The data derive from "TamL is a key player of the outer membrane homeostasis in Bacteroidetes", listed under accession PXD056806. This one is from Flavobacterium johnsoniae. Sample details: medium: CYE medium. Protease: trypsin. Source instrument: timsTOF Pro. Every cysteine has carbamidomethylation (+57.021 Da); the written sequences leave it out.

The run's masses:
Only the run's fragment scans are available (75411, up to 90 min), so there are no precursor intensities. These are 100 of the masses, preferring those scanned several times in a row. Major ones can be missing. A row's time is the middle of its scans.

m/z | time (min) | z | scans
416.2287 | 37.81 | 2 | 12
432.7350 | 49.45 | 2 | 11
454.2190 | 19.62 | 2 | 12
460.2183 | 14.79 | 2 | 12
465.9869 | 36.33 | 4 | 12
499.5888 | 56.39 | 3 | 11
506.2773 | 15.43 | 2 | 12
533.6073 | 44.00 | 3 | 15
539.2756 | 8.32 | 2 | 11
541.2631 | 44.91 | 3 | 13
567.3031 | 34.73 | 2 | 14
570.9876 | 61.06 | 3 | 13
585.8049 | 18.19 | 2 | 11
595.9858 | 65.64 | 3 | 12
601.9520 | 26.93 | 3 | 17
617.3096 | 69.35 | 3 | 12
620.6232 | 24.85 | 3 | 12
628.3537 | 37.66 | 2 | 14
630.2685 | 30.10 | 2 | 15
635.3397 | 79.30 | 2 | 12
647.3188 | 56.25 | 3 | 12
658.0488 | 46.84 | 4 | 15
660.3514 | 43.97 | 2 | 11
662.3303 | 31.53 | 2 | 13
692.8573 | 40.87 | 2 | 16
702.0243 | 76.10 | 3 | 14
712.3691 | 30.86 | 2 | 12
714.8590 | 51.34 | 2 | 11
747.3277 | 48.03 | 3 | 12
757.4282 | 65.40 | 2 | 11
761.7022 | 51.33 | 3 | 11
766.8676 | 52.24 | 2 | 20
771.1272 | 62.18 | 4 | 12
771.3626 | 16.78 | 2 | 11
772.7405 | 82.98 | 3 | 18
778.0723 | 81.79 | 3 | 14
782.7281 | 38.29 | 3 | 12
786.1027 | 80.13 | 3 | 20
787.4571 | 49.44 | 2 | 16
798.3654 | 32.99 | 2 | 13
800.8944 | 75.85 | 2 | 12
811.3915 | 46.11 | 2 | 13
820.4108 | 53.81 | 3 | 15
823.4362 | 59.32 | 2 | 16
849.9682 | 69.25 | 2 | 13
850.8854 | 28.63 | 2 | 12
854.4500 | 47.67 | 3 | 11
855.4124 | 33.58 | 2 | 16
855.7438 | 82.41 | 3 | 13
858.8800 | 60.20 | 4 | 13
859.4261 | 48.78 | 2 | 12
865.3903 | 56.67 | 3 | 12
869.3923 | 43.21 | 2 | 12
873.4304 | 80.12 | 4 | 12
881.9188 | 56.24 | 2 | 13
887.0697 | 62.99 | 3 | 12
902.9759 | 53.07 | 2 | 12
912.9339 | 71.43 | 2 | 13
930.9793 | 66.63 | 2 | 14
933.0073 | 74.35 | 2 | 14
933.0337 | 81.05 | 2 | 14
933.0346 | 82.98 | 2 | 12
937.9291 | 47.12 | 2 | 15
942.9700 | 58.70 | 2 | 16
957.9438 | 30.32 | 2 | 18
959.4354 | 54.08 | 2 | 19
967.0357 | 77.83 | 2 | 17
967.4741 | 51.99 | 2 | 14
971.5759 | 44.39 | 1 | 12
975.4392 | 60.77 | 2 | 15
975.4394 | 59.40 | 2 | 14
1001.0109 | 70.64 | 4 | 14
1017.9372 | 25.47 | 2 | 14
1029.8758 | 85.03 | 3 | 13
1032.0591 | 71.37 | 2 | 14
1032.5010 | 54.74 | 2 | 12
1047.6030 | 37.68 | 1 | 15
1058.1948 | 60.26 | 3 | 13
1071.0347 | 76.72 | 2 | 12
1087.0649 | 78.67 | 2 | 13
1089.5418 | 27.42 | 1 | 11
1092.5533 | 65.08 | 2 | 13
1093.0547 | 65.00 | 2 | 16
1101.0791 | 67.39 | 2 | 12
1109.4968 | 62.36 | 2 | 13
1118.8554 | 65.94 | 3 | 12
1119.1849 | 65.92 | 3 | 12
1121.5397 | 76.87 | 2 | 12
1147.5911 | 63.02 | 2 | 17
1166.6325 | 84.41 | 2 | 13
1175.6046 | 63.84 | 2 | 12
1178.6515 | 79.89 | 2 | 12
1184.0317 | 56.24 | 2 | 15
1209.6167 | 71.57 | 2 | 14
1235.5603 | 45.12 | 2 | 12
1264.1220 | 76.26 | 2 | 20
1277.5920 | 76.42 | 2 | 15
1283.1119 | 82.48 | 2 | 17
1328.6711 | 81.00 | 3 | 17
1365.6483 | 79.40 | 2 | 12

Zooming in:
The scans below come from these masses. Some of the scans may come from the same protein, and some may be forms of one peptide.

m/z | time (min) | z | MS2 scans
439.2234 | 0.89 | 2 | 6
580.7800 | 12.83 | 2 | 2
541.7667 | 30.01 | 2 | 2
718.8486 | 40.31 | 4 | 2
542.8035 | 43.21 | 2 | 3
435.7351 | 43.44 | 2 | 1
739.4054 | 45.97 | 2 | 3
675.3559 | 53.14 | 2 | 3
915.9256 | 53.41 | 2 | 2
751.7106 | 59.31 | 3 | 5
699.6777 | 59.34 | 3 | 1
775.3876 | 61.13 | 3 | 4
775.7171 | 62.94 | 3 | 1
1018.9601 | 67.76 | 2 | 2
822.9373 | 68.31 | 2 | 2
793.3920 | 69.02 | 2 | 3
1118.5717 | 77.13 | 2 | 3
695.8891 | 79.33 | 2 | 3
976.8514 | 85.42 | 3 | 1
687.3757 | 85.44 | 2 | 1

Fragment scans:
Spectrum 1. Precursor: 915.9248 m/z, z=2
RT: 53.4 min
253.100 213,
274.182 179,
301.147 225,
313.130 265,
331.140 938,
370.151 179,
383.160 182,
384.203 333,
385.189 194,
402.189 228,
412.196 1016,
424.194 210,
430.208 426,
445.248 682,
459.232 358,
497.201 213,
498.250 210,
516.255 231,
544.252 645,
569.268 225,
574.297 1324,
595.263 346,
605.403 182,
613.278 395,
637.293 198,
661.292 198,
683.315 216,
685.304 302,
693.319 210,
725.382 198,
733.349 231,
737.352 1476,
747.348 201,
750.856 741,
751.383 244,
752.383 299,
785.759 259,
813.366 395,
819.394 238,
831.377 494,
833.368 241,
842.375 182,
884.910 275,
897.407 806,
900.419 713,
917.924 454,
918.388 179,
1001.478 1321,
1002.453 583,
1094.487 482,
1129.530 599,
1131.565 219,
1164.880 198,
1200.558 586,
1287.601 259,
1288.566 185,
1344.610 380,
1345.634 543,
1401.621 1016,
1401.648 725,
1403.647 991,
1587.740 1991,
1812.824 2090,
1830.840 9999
Fragment ions: y2 274.182 | AQT internal 301.147 | b3-H2O 313.130 | b3 331.140 | b4-H2O 412.196 | b4 430.208 | y4 445.248 | a6 516.255 | b6 544.252 | y5 574.297 | b7-H2O 613.278 | y6 737.352 | y14²⁺ 750.856 | b9-NH3 813.366 | y7 900.419 | y8 1001.478 | b11 1094.487 | y9 1129.530 | y10 1200.558 | y11 1287.601 | y12 1344.610 | y13 1401.648 | y15 1587.740 | prec 1830.840
Best match: GWSVGGSAQTYYENGVR - confident
Source protein: RagB/SusD domain protein (Fjoh_2712, A5FGD1)

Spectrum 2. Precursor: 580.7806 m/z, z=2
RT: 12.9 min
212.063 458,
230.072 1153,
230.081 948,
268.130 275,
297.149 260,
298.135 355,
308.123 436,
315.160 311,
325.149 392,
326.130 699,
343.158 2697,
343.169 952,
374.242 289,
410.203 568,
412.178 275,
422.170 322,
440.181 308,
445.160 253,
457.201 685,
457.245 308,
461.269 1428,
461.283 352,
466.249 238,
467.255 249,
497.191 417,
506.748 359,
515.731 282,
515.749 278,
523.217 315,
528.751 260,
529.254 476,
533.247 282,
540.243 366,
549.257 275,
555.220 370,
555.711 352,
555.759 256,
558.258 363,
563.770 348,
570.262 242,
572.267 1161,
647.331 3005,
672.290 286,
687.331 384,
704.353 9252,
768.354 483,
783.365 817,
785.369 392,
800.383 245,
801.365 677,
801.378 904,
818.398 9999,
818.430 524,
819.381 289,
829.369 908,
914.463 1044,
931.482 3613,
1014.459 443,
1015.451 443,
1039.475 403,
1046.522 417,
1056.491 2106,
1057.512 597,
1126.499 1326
Fragment ions: b2-H2O 212.063 | b2 230.081 | a3 315.160 | b3-H2O 325.149 | b3-NH3 326.130 | b3 343.158 | y3 374.242 | b4-NH3 440.181 | b4 457.201 | y9-H2O²⁺ 457.245 | y4 461.269 | y9²⁺ 466.249 | b5-NH3 497.191 | prec-NH3²⁺ 572.267 | y6 647.331 | y7-NH3 687.331 | y7 704.353 | y8-H2O 800.383 | y8-NH3 801.378 | y8 818.398 | y9-NH3 914.463 | y9 931.482 | b10 1014.459 | y10 1046.522
Best match: NDLNGGESNIK - confident
Source protein: RagB/SusD domain protein (Fjoh_2712, A5FGD1)

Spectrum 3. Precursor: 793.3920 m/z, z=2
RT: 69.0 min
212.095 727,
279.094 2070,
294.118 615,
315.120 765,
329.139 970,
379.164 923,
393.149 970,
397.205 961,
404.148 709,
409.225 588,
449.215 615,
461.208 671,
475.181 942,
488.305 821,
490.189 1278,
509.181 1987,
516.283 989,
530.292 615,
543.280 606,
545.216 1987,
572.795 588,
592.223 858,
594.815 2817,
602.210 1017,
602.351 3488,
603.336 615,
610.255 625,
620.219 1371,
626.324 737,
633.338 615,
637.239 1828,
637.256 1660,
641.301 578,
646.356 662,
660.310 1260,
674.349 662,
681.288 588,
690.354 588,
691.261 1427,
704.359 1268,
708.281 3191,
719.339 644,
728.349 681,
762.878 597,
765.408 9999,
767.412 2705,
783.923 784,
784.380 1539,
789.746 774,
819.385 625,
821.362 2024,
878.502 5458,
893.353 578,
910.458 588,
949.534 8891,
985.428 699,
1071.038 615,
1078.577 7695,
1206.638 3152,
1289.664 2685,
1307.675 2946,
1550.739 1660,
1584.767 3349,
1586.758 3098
Fragment ions: b2 279.094 | y4 488.305 | b4-H2O 490.189 | y10-H2O²⁺ 594.815 | y5 602.351 | b5-NH3 620.219 | b5 637.239 | b6-NH3 691.261 | b6 708.281 | y6 765.408 | prec-H2O²⁺ 784.380 | b7 821.362 | y7 878.502 | y8 949.534 | y9 1078.577 | y10 1206.638 | y11-H2O 1289.664 | y11 1307.675
Best match: YDTQEAIYNDLLK - confident
Source protein: RagB/SusD domain protein (Fjoh_2712, A5FGD1)

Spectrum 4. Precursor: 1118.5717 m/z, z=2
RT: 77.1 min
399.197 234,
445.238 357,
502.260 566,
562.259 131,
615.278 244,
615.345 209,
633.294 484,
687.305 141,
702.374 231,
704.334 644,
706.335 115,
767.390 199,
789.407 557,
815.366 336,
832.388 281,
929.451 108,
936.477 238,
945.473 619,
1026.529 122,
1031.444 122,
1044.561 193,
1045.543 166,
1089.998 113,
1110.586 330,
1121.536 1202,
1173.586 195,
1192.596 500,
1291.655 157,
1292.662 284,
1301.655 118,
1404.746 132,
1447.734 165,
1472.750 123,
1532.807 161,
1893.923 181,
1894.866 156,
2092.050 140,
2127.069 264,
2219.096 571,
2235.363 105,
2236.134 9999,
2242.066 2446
Fragment ions: b4 399.197 | y5 445.238 | y6 502.260 | b5 562.259 | b6-H2O 615.278 | y7 615.345 | b6 633.294 | b7-NH3 687.305 | y8 702.374 | b7 704.334 | y9 789.407 | b8-NH3 815.366 | b8 832.388 | y10 936.477 | b9 945.473 | b10-H2O 1026.529 | y12 1192.596 | y13 1291.655 | y14 1404.746 | b13 1447.734 | y15 1532.807 | prec 2236.134
Best match: GNNLYAAQIVQQFSSLGGPGSK - confident
Source protein: RagB/SusD domain protein (Fjoh_2712, A5FGD1)

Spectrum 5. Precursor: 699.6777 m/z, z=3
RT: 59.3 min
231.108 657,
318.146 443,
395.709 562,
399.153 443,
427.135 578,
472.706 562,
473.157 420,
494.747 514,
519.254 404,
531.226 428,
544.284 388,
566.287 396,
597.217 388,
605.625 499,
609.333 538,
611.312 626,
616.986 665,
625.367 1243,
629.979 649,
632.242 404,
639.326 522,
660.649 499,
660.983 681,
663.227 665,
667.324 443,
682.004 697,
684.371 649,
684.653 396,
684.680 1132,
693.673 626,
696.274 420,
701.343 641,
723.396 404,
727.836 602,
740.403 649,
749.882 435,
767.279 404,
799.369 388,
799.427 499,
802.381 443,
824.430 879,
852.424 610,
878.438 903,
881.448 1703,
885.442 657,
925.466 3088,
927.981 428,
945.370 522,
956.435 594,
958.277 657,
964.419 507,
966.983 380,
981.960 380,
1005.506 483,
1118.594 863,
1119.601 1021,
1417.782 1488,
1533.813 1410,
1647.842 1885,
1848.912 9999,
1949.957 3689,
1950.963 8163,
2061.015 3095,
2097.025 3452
Fragment ions: b2-H2O 231.108 | b3-H2O 318.146 | y10-NH3²⁺ 494.747 | y12²⁺ 609.333 | y7 625.367 | b6-NH3 663.227 | prec-H2O³⁺ 693.673 | b13-H2O²⁺ 727.836 | y8 740.403 | b7 767.279 | y16²⁺ 824.430 | y17²⁺ 881.448 | y19-NH3²⁺ 966.983 | y10 1005.506 | y11 1118.594 | y11 M+1 1119.601 | y14 1417.782 | y16 1647.842 | y18 1848.912 | y19 1949.957 | y19 M+1 1950.963 | prec 2097.025
Best match: FTSNDDSLVLQHDAGPPGVK - confident
Source protein: RagB/SusD domain protein (Fjoh_2712, A5FGD1)

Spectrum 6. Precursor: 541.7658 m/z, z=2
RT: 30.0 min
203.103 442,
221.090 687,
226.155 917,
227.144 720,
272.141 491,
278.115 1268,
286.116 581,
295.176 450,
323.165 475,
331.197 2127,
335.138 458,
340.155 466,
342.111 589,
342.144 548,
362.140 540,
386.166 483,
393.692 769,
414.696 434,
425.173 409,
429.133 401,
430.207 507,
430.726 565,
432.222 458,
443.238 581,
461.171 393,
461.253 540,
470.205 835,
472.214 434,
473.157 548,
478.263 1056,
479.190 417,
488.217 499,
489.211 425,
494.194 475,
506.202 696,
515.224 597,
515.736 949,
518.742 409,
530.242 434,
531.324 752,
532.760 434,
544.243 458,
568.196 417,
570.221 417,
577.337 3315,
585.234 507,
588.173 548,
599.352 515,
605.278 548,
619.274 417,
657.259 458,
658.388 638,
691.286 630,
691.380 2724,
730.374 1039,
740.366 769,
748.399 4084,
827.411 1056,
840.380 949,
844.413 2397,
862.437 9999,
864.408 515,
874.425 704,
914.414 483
Fragment ions: b2 221.090 | y2-H2O 226.155 | YN internal 278.115 | NGN internal 286.116 | y3 331.197 | b3 335.138 | y4 478.263 | b5 506.202 | prec-H2O²⁺ 532.760 | y5 577.337 | b6 605.278 | y6 691.380 | y7-H2O 730.374 | y7 748.399 | y8 862.437
Best match: GYNGNVFSPK - confident
Source protein: RagB/SusD domain protein (Fjoh_2712, A5FGD1)

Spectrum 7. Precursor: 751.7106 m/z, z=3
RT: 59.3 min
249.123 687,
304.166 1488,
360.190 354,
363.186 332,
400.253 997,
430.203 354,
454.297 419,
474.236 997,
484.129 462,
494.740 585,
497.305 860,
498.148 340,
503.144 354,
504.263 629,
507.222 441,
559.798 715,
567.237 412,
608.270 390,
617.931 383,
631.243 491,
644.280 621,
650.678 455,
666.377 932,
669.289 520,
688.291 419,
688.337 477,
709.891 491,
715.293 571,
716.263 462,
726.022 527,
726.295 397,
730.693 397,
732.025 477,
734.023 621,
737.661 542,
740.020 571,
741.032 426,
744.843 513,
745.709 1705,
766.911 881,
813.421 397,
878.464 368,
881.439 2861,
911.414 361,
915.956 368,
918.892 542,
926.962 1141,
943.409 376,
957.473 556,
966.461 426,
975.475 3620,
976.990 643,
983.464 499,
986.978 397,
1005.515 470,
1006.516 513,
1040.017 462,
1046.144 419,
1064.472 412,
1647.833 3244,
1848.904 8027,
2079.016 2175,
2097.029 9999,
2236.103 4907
Compared with scan 5, this peptide measures about 156.10 Da heavier. The peaks in common include that scan's y10, y16, y17²⁺ and y18.
Fragment ions: FT internal 249.123 | b3 304.166 | y4 400.253 | b5-H2O 474.236 | y10-NH3²⁺ 494.740 | y5 497.305 | y11²⁺ 559.798 | prec-H2O³⁺ 745.709 | y15²⁺ 766.911 | y17²⁺ 881.439 | y18-H2O²⁺ 915.956 | y19-H2O²⁺ 966.461 | y19²⁺ 975.475 | y10 1005.515 | y10 M+1 1006.516 | y20-H2O²⁺ 1040.017 | y16 1647.833 | y18 1848.904 | y20-H2O 2079.016 | y20 2097.029
Best match: GVFTSNDDSLVLQHDAGPPGVK - probable
Source protein: RagB/SusD domain protein (Fjoh_2712, A5FGD1)

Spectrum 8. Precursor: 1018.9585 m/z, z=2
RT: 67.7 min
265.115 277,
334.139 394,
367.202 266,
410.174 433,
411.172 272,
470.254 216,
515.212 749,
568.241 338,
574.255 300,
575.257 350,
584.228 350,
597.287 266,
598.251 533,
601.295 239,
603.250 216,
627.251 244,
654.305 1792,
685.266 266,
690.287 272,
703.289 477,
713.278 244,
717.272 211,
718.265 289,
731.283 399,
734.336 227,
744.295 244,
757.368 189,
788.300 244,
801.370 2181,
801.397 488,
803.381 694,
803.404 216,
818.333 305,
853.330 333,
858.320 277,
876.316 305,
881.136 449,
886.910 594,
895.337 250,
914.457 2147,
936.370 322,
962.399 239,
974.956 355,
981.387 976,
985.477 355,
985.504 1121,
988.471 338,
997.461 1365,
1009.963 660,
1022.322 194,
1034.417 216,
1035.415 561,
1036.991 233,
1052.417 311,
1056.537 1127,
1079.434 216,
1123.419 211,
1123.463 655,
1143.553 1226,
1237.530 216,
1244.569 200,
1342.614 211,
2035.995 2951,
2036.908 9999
Fragment ions: b2 265.115 | FGE internal 334.139 | y3 367.202 | b3-H2O 410.174 | b4 515.212 | b5-H2O 584.228 | y5 597.287 | y6 654.305 | a6 703.289 | b6-H2O 713.278 | b6 731.283 | y7 801.370 | y16²⁺ 886.910 | y8 914.457 | b8 981.387 | y9 985.504 | prec-H2O²⁺ 1009.963 | b9-H2O 1034.417 | b9 1052.417 | y10 1056.537 | b10 1123.463 | y11 1143.553 | prec 2036.908
Best match: YTYSSEYSAALFGETYGK - confident
Source protein: RagB/SusD domain protein (Fjoh_2712, A5FGD1)

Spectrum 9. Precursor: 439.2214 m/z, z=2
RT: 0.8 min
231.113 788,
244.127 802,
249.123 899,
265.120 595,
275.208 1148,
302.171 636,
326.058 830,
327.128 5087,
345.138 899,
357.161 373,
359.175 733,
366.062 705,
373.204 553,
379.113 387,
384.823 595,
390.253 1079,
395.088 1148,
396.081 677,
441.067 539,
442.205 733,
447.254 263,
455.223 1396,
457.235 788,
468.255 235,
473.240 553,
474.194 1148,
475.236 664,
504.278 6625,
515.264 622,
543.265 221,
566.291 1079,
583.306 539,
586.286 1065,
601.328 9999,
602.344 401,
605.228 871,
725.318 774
Fragment ions: y5-NH3²⁺ 244.127 | a2 249.123 | y2 275.208 | PGGD internal 327.128 | b7-H2O²⁺ 357.161 | y3-NH3 373.204 | y4 447.254 | PGGDK internal 455.223 | y5 504.278 | y6 601.328
Best match: EFPGGDKK - probable
Source protein: RagB/SusD domain protein (Fjoh_2712, A5FGD1)

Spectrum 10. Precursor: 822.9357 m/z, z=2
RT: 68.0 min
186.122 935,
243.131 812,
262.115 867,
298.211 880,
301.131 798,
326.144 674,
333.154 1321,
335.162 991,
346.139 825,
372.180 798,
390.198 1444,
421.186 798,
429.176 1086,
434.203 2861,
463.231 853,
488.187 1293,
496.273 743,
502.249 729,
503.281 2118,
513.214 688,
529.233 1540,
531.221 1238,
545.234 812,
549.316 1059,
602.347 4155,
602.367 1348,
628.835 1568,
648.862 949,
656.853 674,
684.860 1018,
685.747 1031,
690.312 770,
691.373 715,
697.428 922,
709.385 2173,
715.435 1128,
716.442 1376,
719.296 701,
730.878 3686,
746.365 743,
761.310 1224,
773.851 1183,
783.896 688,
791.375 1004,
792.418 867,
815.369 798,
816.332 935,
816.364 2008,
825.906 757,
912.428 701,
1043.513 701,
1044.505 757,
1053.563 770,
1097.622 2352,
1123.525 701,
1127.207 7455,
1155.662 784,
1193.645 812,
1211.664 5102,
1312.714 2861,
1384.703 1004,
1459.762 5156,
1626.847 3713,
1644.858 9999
Fragment ions: none made
Best match: none found

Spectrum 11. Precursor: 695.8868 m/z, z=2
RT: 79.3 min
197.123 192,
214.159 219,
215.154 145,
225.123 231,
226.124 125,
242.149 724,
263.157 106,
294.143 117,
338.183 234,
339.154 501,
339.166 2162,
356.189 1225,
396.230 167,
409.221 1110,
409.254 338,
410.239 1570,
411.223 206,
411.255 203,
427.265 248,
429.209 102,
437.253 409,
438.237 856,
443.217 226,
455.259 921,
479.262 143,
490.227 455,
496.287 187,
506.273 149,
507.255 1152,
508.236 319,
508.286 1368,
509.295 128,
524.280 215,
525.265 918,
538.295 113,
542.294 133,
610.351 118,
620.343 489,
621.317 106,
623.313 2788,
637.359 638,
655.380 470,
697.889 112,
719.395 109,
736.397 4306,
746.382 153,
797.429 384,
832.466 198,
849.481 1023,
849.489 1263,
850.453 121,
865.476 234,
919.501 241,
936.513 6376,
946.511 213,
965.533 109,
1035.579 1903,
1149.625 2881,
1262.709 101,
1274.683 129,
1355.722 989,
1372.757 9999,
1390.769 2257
Fragment ions: b2-NH3 225.123 | b2 242.149 | b3-H2O 338.183 | b3-NH3 339.166 | b3 356.189 | y3 409.221 | a4 427.265 | b4-H2O 437.253 | b4-NH3 438.237 | b4 455.259 | y4 508.286 | y9-H2O²⁺ 509.295 | b5-H2O 524.280 | b5-NH3 525.265 | b5 542.294 | y5 623.313 | b6-H2O 637.359 | b6 655.380 | y6 736.397 | y7 849.481 | b8-H2O 865.476 | y8 936.513 | b9-NH3 965.533 | y9 1035.579 | y10 1149.625 | y11 1262.709 | prec 1390.769
Best match: QLNVSILDVFSR - confident
Source protein: ATP-dependent Clp protease proteolytic subunit (clpP, A0A1M6RHV8)

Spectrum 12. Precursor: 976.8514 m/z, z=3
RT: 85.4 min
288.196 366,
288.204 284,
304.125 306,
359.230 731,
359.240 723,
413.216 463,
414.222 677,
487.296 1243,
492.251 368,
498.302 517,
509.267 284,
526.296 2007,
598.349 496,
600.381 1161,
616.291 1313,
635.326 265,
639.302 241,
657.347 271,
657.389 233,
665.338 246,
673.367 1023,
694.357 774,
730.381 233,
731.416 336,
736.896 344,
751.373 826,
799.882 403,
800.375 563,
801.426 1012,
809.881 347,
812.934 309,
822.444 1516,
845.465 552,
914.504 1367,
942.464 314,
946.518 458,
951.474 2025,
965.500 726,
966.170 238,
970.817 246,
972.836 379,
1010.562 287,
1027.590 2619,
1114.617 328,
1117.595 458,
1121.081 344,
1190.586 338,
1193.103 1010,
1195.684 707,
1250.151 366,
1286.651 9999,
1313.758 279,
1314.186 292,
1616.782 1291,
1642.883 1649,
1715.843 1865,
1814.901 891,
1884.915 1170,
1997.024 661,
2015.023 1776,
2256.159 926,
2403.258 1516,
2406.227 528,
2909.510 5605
Fragment ions: y2 288.204 | y3 359.240 | b4 413.216 | y4 487.296 | a5 498.302 | b5-NH3 509.267 | b5 526.296 | y5 600.381 | y11-NH3²⁺ 635.326 | b6 673.367 | y12²⁺ 694.357 | y6 731.416 | y13²⁺ 751.373 | y14-H2O²⁺ 799.882 | y14-NH3²⁺ 800.375 | b7 801.426 | y7 845.465 | b8 914.504 | y17-H2O²⁺ 942.464 | y8 946.518 | y17²⁺ 951.474 | b9-NH3 1010.562 | b9 1027.590 | b10 1114.617 | y21-H2O²⁺ 1193.103 | b11-H2O 1195.684 | y22-NH3²⁺ 1250.151 | y11 1286.651 | y23-NH3²⁺ 1314.186 | y14 1616.782 | b15 1642.883 | y15 1715.843 | y16 1814.901 | y17-NH3 1884.915 | y18-H2O 1997.024 | y18 2015.023 | y20 2256.159 | y21 2403.258
Best match: GLNQIFQLLSVVDNTPENTNMIQALR - confident
Source protein: RagB/SusD domain protein (Fjoh_2712, A5FGD1)

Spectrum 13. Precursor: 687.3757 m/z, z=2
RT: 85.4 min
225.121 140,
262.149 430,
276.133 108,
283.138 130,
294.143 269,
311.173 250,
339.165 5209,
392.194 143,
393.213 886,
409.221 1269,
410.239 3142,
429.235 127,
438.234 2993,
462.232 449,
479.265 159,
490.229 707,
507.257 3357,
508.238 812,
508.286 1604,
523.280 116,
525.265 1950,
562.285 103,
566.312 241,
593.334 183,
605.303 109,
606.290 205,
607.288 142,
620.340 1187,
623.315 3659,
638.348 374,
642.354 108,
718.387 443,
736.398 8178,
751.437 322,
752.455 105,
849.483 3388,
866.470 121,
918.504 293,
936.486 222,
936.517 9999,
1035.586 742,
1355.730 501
Compared with scan 11, this peptide measures about 17.02 Da lighter. Recurring here: scan 11's y3, y4, y5, y6, y7, y8 and y9. Moved by the same mass: scan 11's b2 to 225.121, b3 to 339.165, b4 to 438.234, b5 to 525.265, b6 to 638.348.
Fragment ions: b2 225.121 | y2 262.149 | a3 311.173 | b3 339.165 | y3-NH3 392.194 | y3 409.221 | a4 410.239 | SILD internal 429.235 | b4 438.234 | b5-H2O 507.257 | b5-NH3 508.238 | y4 508.286 | b5 525.265 | y10-H2O²⁺ 566.312 | y5-H2O 605.303 | y5-NH3 606.290 | y5-NH3 M+1 607.288 | b6-H2O 620.340 | y5 623.315 | b6 638.348 | y6-H2O 718.387 | y6 736.398 | b7 751.437 | y7 849.483 | b8 866.470 | y8-H2O 918.504 | y8 936.517 | y9 1035.586
Best match: [-17.0265]-QLNVSILDVFSR - confident
Source protein: ATP-dependent Clp protease proteolytic subunit (clpP, A0A1M6RHV8)

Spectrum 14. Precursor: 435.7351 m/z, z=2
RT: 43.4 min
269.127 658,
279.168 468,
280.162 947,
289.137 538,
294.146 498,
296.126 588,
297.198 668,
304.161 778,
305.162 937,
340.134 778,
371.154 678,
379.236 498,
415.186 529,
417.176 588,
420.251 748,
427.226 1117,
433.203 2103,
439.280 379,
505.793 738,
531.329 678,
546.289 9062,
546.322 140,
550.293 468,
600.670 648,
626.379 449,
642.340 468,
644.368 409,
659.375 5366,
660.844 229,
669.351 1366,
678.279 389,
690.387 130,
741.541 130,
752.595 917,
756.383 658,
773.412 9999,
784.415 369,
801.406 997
Fragment ions: y2 304.161 | prec-NH3²⁺ 427.226 | y3 433.203 | y4 546.289 | b5-NH3 550.293 | y5-NH3 642.340 | y5 659.375 | y6-NH3 756.383 | y6 773.412
Best match: PNIIEER - confident
Source protein: ATP-dependent Clp protease proteolytic subunit (clpP, A0A1M6RHV8)

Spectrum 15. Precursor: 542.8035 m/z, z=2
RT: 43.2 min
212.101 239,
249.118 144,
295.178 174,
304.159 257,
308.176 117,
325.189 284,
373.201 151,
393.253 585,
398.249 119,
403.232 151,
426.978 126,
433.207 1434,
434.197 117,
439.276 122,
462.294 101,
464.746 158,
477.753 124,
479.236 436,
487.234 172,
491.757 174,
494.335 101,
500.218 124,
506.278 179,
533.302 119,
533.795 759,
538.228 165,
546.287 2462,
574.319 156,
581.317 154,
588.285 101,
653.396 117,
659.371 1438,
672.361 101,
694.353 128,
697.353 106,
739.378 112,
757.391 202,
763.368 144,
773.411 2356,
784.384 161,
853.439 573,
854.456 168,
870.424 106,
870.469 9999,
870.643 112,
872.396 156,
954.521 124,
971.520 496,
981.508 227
Against scan 14, the neutral mass is about 214.14 Da heavier. The peaks in common include that scan's y2, y3, y4, y5 and y6.
Fragment ions: PN internal 212.101 | y2 304.159 | PNI internal 325.189 | y3 433.207 | y8-NH3²⁺ 477.753 | prec-H2O²⁺ 533.795 | y4 546.287 | y5 659.371 | y6 773.411 | y7-NH3 853.439 | y7 870.469 | y8 971.520
Best match: LTPNIIEER - confident
Source protein: ATP-dependent Clp protease proteolytic subunit (clpP, A0A1M6RHV8)

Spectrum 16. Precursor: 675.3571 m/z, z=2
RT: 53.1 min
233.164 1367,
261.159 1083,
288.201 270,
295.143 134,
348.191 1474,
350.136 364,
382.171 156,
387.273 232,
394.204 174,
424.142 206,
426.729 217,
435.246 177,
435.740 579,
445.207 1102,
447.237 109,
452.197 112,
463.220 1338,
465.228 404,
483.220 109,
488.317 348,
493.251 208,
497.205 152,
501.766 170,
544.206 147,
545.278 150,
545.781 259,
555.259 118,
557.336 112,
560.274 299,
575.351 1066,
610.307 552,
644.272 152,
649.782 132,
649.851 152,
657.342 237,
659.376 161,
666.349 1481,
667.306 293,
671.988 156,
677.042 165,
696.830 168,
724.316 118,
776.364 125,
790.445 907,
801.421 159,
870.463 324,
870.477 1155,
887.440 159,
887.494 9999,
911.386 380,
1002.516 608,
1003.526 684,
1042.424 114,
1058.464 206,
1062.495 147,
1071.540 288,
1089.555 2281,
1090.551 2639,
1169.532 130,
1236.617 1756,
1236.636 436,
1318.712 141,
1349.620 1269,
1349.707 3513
Fragment ions: a2 233.164 | b2 261.159 | y2 288.201 | b3 348.191 | FSD internal 350.136 | y3 387.273 | y8-H2O²⁺ 435.246 | y8-NH3²⁺ 435.740 | b4-H2O 445.207 | b4 463.220 | y4 488.317 | y9-NH3²⁺ 493.251 | y9²⁺ 501.766 | y10²⁺ 545.278 | y5-H2O 557.336 | b5 560.274 | y5 575.351 | y11-NH3²⁺ 610.307 | y6-NH3 659.376 | prec-H2O²⁺ 666.349 | y7 790.445 | y8-NH3 870.463 | y8 887.494 | y9 1002.516 | y9 M+1 1003.526 | b10 1062.495 | y10-H2O 1071.540 | y10 1089.555 | y10 M+1 1090.551 | y11 1236.617 | prec 1349.707
Best match: LFSDPNTSTVLR - confident
Source protein: RagB/SusD domain protein (Fjoh_2712, A5FGD1)

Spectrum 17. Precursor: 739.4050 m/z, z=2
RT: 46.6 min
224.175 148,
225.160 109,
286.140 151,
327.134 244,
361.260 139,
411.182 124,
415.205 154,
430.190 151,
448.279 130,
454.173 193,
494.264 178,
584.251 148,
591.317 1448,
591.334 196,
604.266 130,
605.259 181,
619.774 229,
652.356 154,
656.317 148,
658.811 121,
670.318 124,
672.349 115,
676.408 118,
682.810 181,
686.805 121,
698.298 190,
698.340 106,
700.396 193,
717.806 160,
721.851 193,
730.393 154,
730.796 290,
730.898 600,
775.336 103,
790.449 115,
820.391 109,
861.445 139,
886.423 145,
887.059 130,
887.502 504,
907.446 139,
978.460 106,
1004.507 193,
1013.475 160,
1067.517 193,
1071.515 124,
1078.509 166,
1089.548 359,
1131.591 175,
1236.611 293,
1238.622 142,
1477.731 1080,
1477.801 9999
Relative to scan 16, this peptide measures about 128.10 Da heavier. The peaks in common include that scan's y7, y8, y10 and y11. Moved by the same mass: that scan's b4 to 591.317 (b5 here).
Fragment ions: b2-H2O 224.175 | b2-NH3 225.160 | DPN internal 327.134 | a3 361.260 | b5 591.317 | b12²⁺ 652.356 | y6 676.408 | prec-H2O²⁺ 730.393 | prec-NH3²⁺ 730.898 | y7 790.449 | b8-NH3 886.423 | y8 887.502 | y10 1089.548 | y11 1236.611
Best match: KLFSDPNTSTVLR - confident
Source protein: RagB/SusD domain protein (Fjoh_2712, A5FGD1)

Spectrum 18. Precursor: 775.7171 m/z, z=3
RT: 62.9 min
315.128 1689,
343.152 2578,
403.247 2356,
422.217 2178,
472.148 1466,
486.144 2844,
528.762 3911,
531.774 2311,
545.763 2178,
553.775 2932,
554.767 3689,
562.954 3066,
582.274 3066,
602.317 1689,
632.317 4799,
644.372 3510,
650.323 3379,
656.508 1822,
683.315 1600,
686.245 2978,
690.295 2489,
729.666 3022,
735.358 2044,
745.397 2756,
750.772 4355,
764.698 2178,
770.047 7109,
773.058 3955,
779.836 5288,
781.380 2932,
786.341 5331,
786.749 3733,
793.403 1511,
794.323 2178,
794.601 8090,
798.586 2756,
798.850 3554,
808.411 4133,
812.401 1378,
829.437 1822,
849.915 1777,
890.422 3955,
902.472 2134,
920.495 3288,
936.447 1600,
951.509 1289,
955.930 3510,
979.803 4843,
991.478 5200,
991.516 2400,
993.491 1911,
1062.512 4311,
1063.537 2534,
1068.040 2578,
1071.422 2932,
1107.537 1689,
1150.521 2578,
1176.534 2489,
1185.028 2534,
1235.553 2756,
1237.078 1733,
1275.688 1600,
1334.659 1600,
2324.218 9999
Fragment ions: GGAQ[+0.9840] internal 315.128 | y9²⁺ 531.774 | b11-NH3²⁺ 545.763 | b13²⁺ 632.317 | y5 644.372 | prec-NH3³⁺ 770.047 | b7 793.403 | y17-H2O²⁺ 849.915 | b9-NH3 890.422 | y8 991.478 | y9 1062.512 | b11 1107.537 | b14 1334.659
Best match: VMIHQPSGGAQ[+0.9840]GVATDMEINLR - possible
Source protein: ATP-dependent Clp protease proteolytic subunit (clpP, A0A1M6RHV8), if the peptide is right

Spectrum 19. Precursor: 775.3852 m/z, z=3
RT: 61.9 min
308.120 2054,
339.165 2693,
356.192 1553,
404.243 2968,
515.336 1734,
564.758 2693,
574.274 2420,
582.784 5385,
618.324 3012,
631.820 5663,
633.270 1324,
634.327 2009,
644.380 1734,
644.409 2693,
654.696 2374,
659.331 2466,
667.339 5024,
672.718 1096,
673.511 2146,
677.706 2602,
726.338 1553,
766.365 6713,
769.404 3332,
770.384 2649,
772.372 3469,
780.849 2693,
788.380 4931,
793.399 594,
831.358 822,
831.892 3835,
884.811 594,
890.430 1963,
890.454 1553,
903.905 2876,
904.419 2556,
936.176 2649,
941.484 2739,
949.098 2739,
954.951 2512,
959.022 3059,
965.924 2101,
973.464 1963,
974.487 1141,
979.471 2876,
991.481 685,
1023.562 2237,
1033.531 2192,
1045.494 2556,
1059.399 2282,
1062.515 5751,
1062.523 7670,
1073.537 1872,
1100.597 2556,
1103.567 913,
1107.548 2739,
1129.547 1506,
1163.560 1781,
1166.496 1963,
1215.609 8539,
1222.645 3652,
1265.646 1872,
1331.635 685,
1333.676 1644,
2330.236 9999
Fragment ions: AQGV internal 356.192 | y4 515.336 | b13²⁺ 631.820 | y5 644.380 | b14²⁺ 667.339 | y15²⁺ 766.365 | b7 793.399 | b17-H2O²⁺ 831.892 | y7 890.430 | y8-H2O 973.464 | y8 991.481 | y9-NH3 1045.494 | y9 1062.523 | b12 1163.560 | b14 1333.676
Best match: VMIHQPSGGAQGVATDMEINLR - probable
Source protein: ATP-dependent Clp protease proteolytic subunit (clpP, A0A1M6RHV8)

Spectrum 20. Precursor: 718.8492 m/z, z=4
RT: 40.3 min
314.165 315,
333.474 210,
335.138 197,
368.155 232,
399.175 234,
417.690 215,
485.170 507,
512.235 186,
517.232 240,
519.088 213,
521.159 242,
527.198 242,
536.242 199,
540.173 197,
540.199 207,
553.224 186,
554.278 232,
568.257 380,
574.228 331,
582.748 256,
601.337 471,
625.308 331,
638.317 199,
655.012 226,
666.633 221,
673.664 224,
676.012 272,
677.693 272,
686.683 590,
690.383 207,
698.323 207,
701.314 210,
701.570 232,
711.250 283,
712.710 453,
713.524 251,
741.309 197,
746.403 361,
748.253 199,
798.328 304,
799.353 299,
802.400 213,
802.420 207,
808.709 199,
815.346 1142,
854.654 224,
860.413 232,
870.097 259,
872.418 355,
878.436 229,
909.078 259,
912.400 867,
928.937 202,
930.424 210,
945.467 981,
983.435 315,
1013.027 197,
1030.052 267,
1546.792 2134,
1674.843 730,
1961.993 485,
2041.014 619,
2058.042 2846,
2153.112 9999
Fragment ions: b3 314.165 | y6 601.337 | y20³⁺ 686.683 | b7 701.314 | b8-NH3 798.328 | b8 815.346 | y8-NH3 860.413 | b9 912.400 | y18²⁺ 945.467 | b10 983.435 | y15 1546.792 | y16 1674.843 | y20-NH3 2041.014 | y20 2058.042
Best match: LEATGDNNPASQQGLANDAKEFPGGDKK - probable
Source protein: RagB/SusD domain protein (Fjoh_2712, A5FGD1)

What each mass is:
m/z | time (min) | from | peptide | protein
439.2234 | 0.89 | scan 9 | EFPGGDKK | RagB/SusD domain protein (A5FGD1)
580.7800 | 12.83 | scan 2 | NDLNGGESNIK | RagB/SusD domain protein (A5FGD1)
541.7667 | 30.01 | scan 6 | GYNGNVFSPK | RagB/SusD domain protein (A5FGD1)
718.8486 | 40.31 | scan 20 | LEATGDNNPASQQGLANDAKEFPGGDKK | RagB/SusD domain protein (A5FGD1)
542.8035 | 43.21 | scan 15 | LTPNIIEER | clpP
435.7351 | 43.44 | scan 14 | PNIIEER | clpP
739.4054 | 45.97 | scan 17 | KLFSDPNTSTVLR | RagB/SusD domain protein (A5FGD1)
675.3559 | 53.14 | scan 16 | LFSDPNTSTVLR | RagB/SusD domain protein (A5FGD1)
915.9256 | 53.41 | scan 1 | GWSVGGSAQTYYENGVR | RagB/SusD domain protein (A5FGD1)
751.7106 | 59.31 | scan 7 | GVFTSNDDSLVLQHDAGPPGVK | RagB/SusD domain protein (A5FGD1)
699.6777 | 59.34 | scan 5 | FTSNDDSLVLQHDAGPPGVK | RagB/SusD domain protein (A5FGD1)
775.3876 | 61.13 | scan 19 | VMIHQPSGGAQGVATDMEINLR | clpP
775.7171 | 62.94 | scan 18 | VMIHQPSGGAQ[+0.9840]GVATDMEINLR (uncertain) | clpP, if the peptide is right
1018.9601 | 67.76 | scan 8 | YTYSSEYSAALFGETYGK | RagB/SusD domain protein (A5FGD1)
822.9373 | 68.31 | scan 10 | unlabelled | -
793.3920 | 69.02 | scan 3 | YDTQEAIYNDLLK | RagB/SusD domain protein (A5FGD1)
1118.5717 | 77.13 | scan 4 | GNNLYAAQIVQQFSSLGGPGSK | RagB/SusD domain protein (A5FGD1)
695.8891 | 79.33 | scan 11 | QLNVSILDVFSR | clpP
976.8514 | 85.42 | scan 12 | GLNQIFQLLSVVDNTPENTNMIQALR | RagB/SusD domain protein (A5FGD1)
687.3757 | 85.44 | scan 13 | [-17.0265]-QLNVSILDVFSR | clpP

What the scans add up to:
- Scans 1, 2, 3, 4, 5, 6, 7, 8, 9, 12, 16, 17 and 20: 13 peptides of RagB/SusD domain protein (Fjoh_2712, A5FGD1). These scans cover residues 62-127, 152-174, 238-259, 270-280, 303-342 and 366-382 of its 504 residues.
- Scans 11, 13, 14, 15 and 19: 4 peptides of ATP-dependent Clp protease proteolytic subunit (clpP, A0A1M6RHV8). These scans cover residues 34-54 and 151-172 of its 224 residues. Scan 18 may belong here too.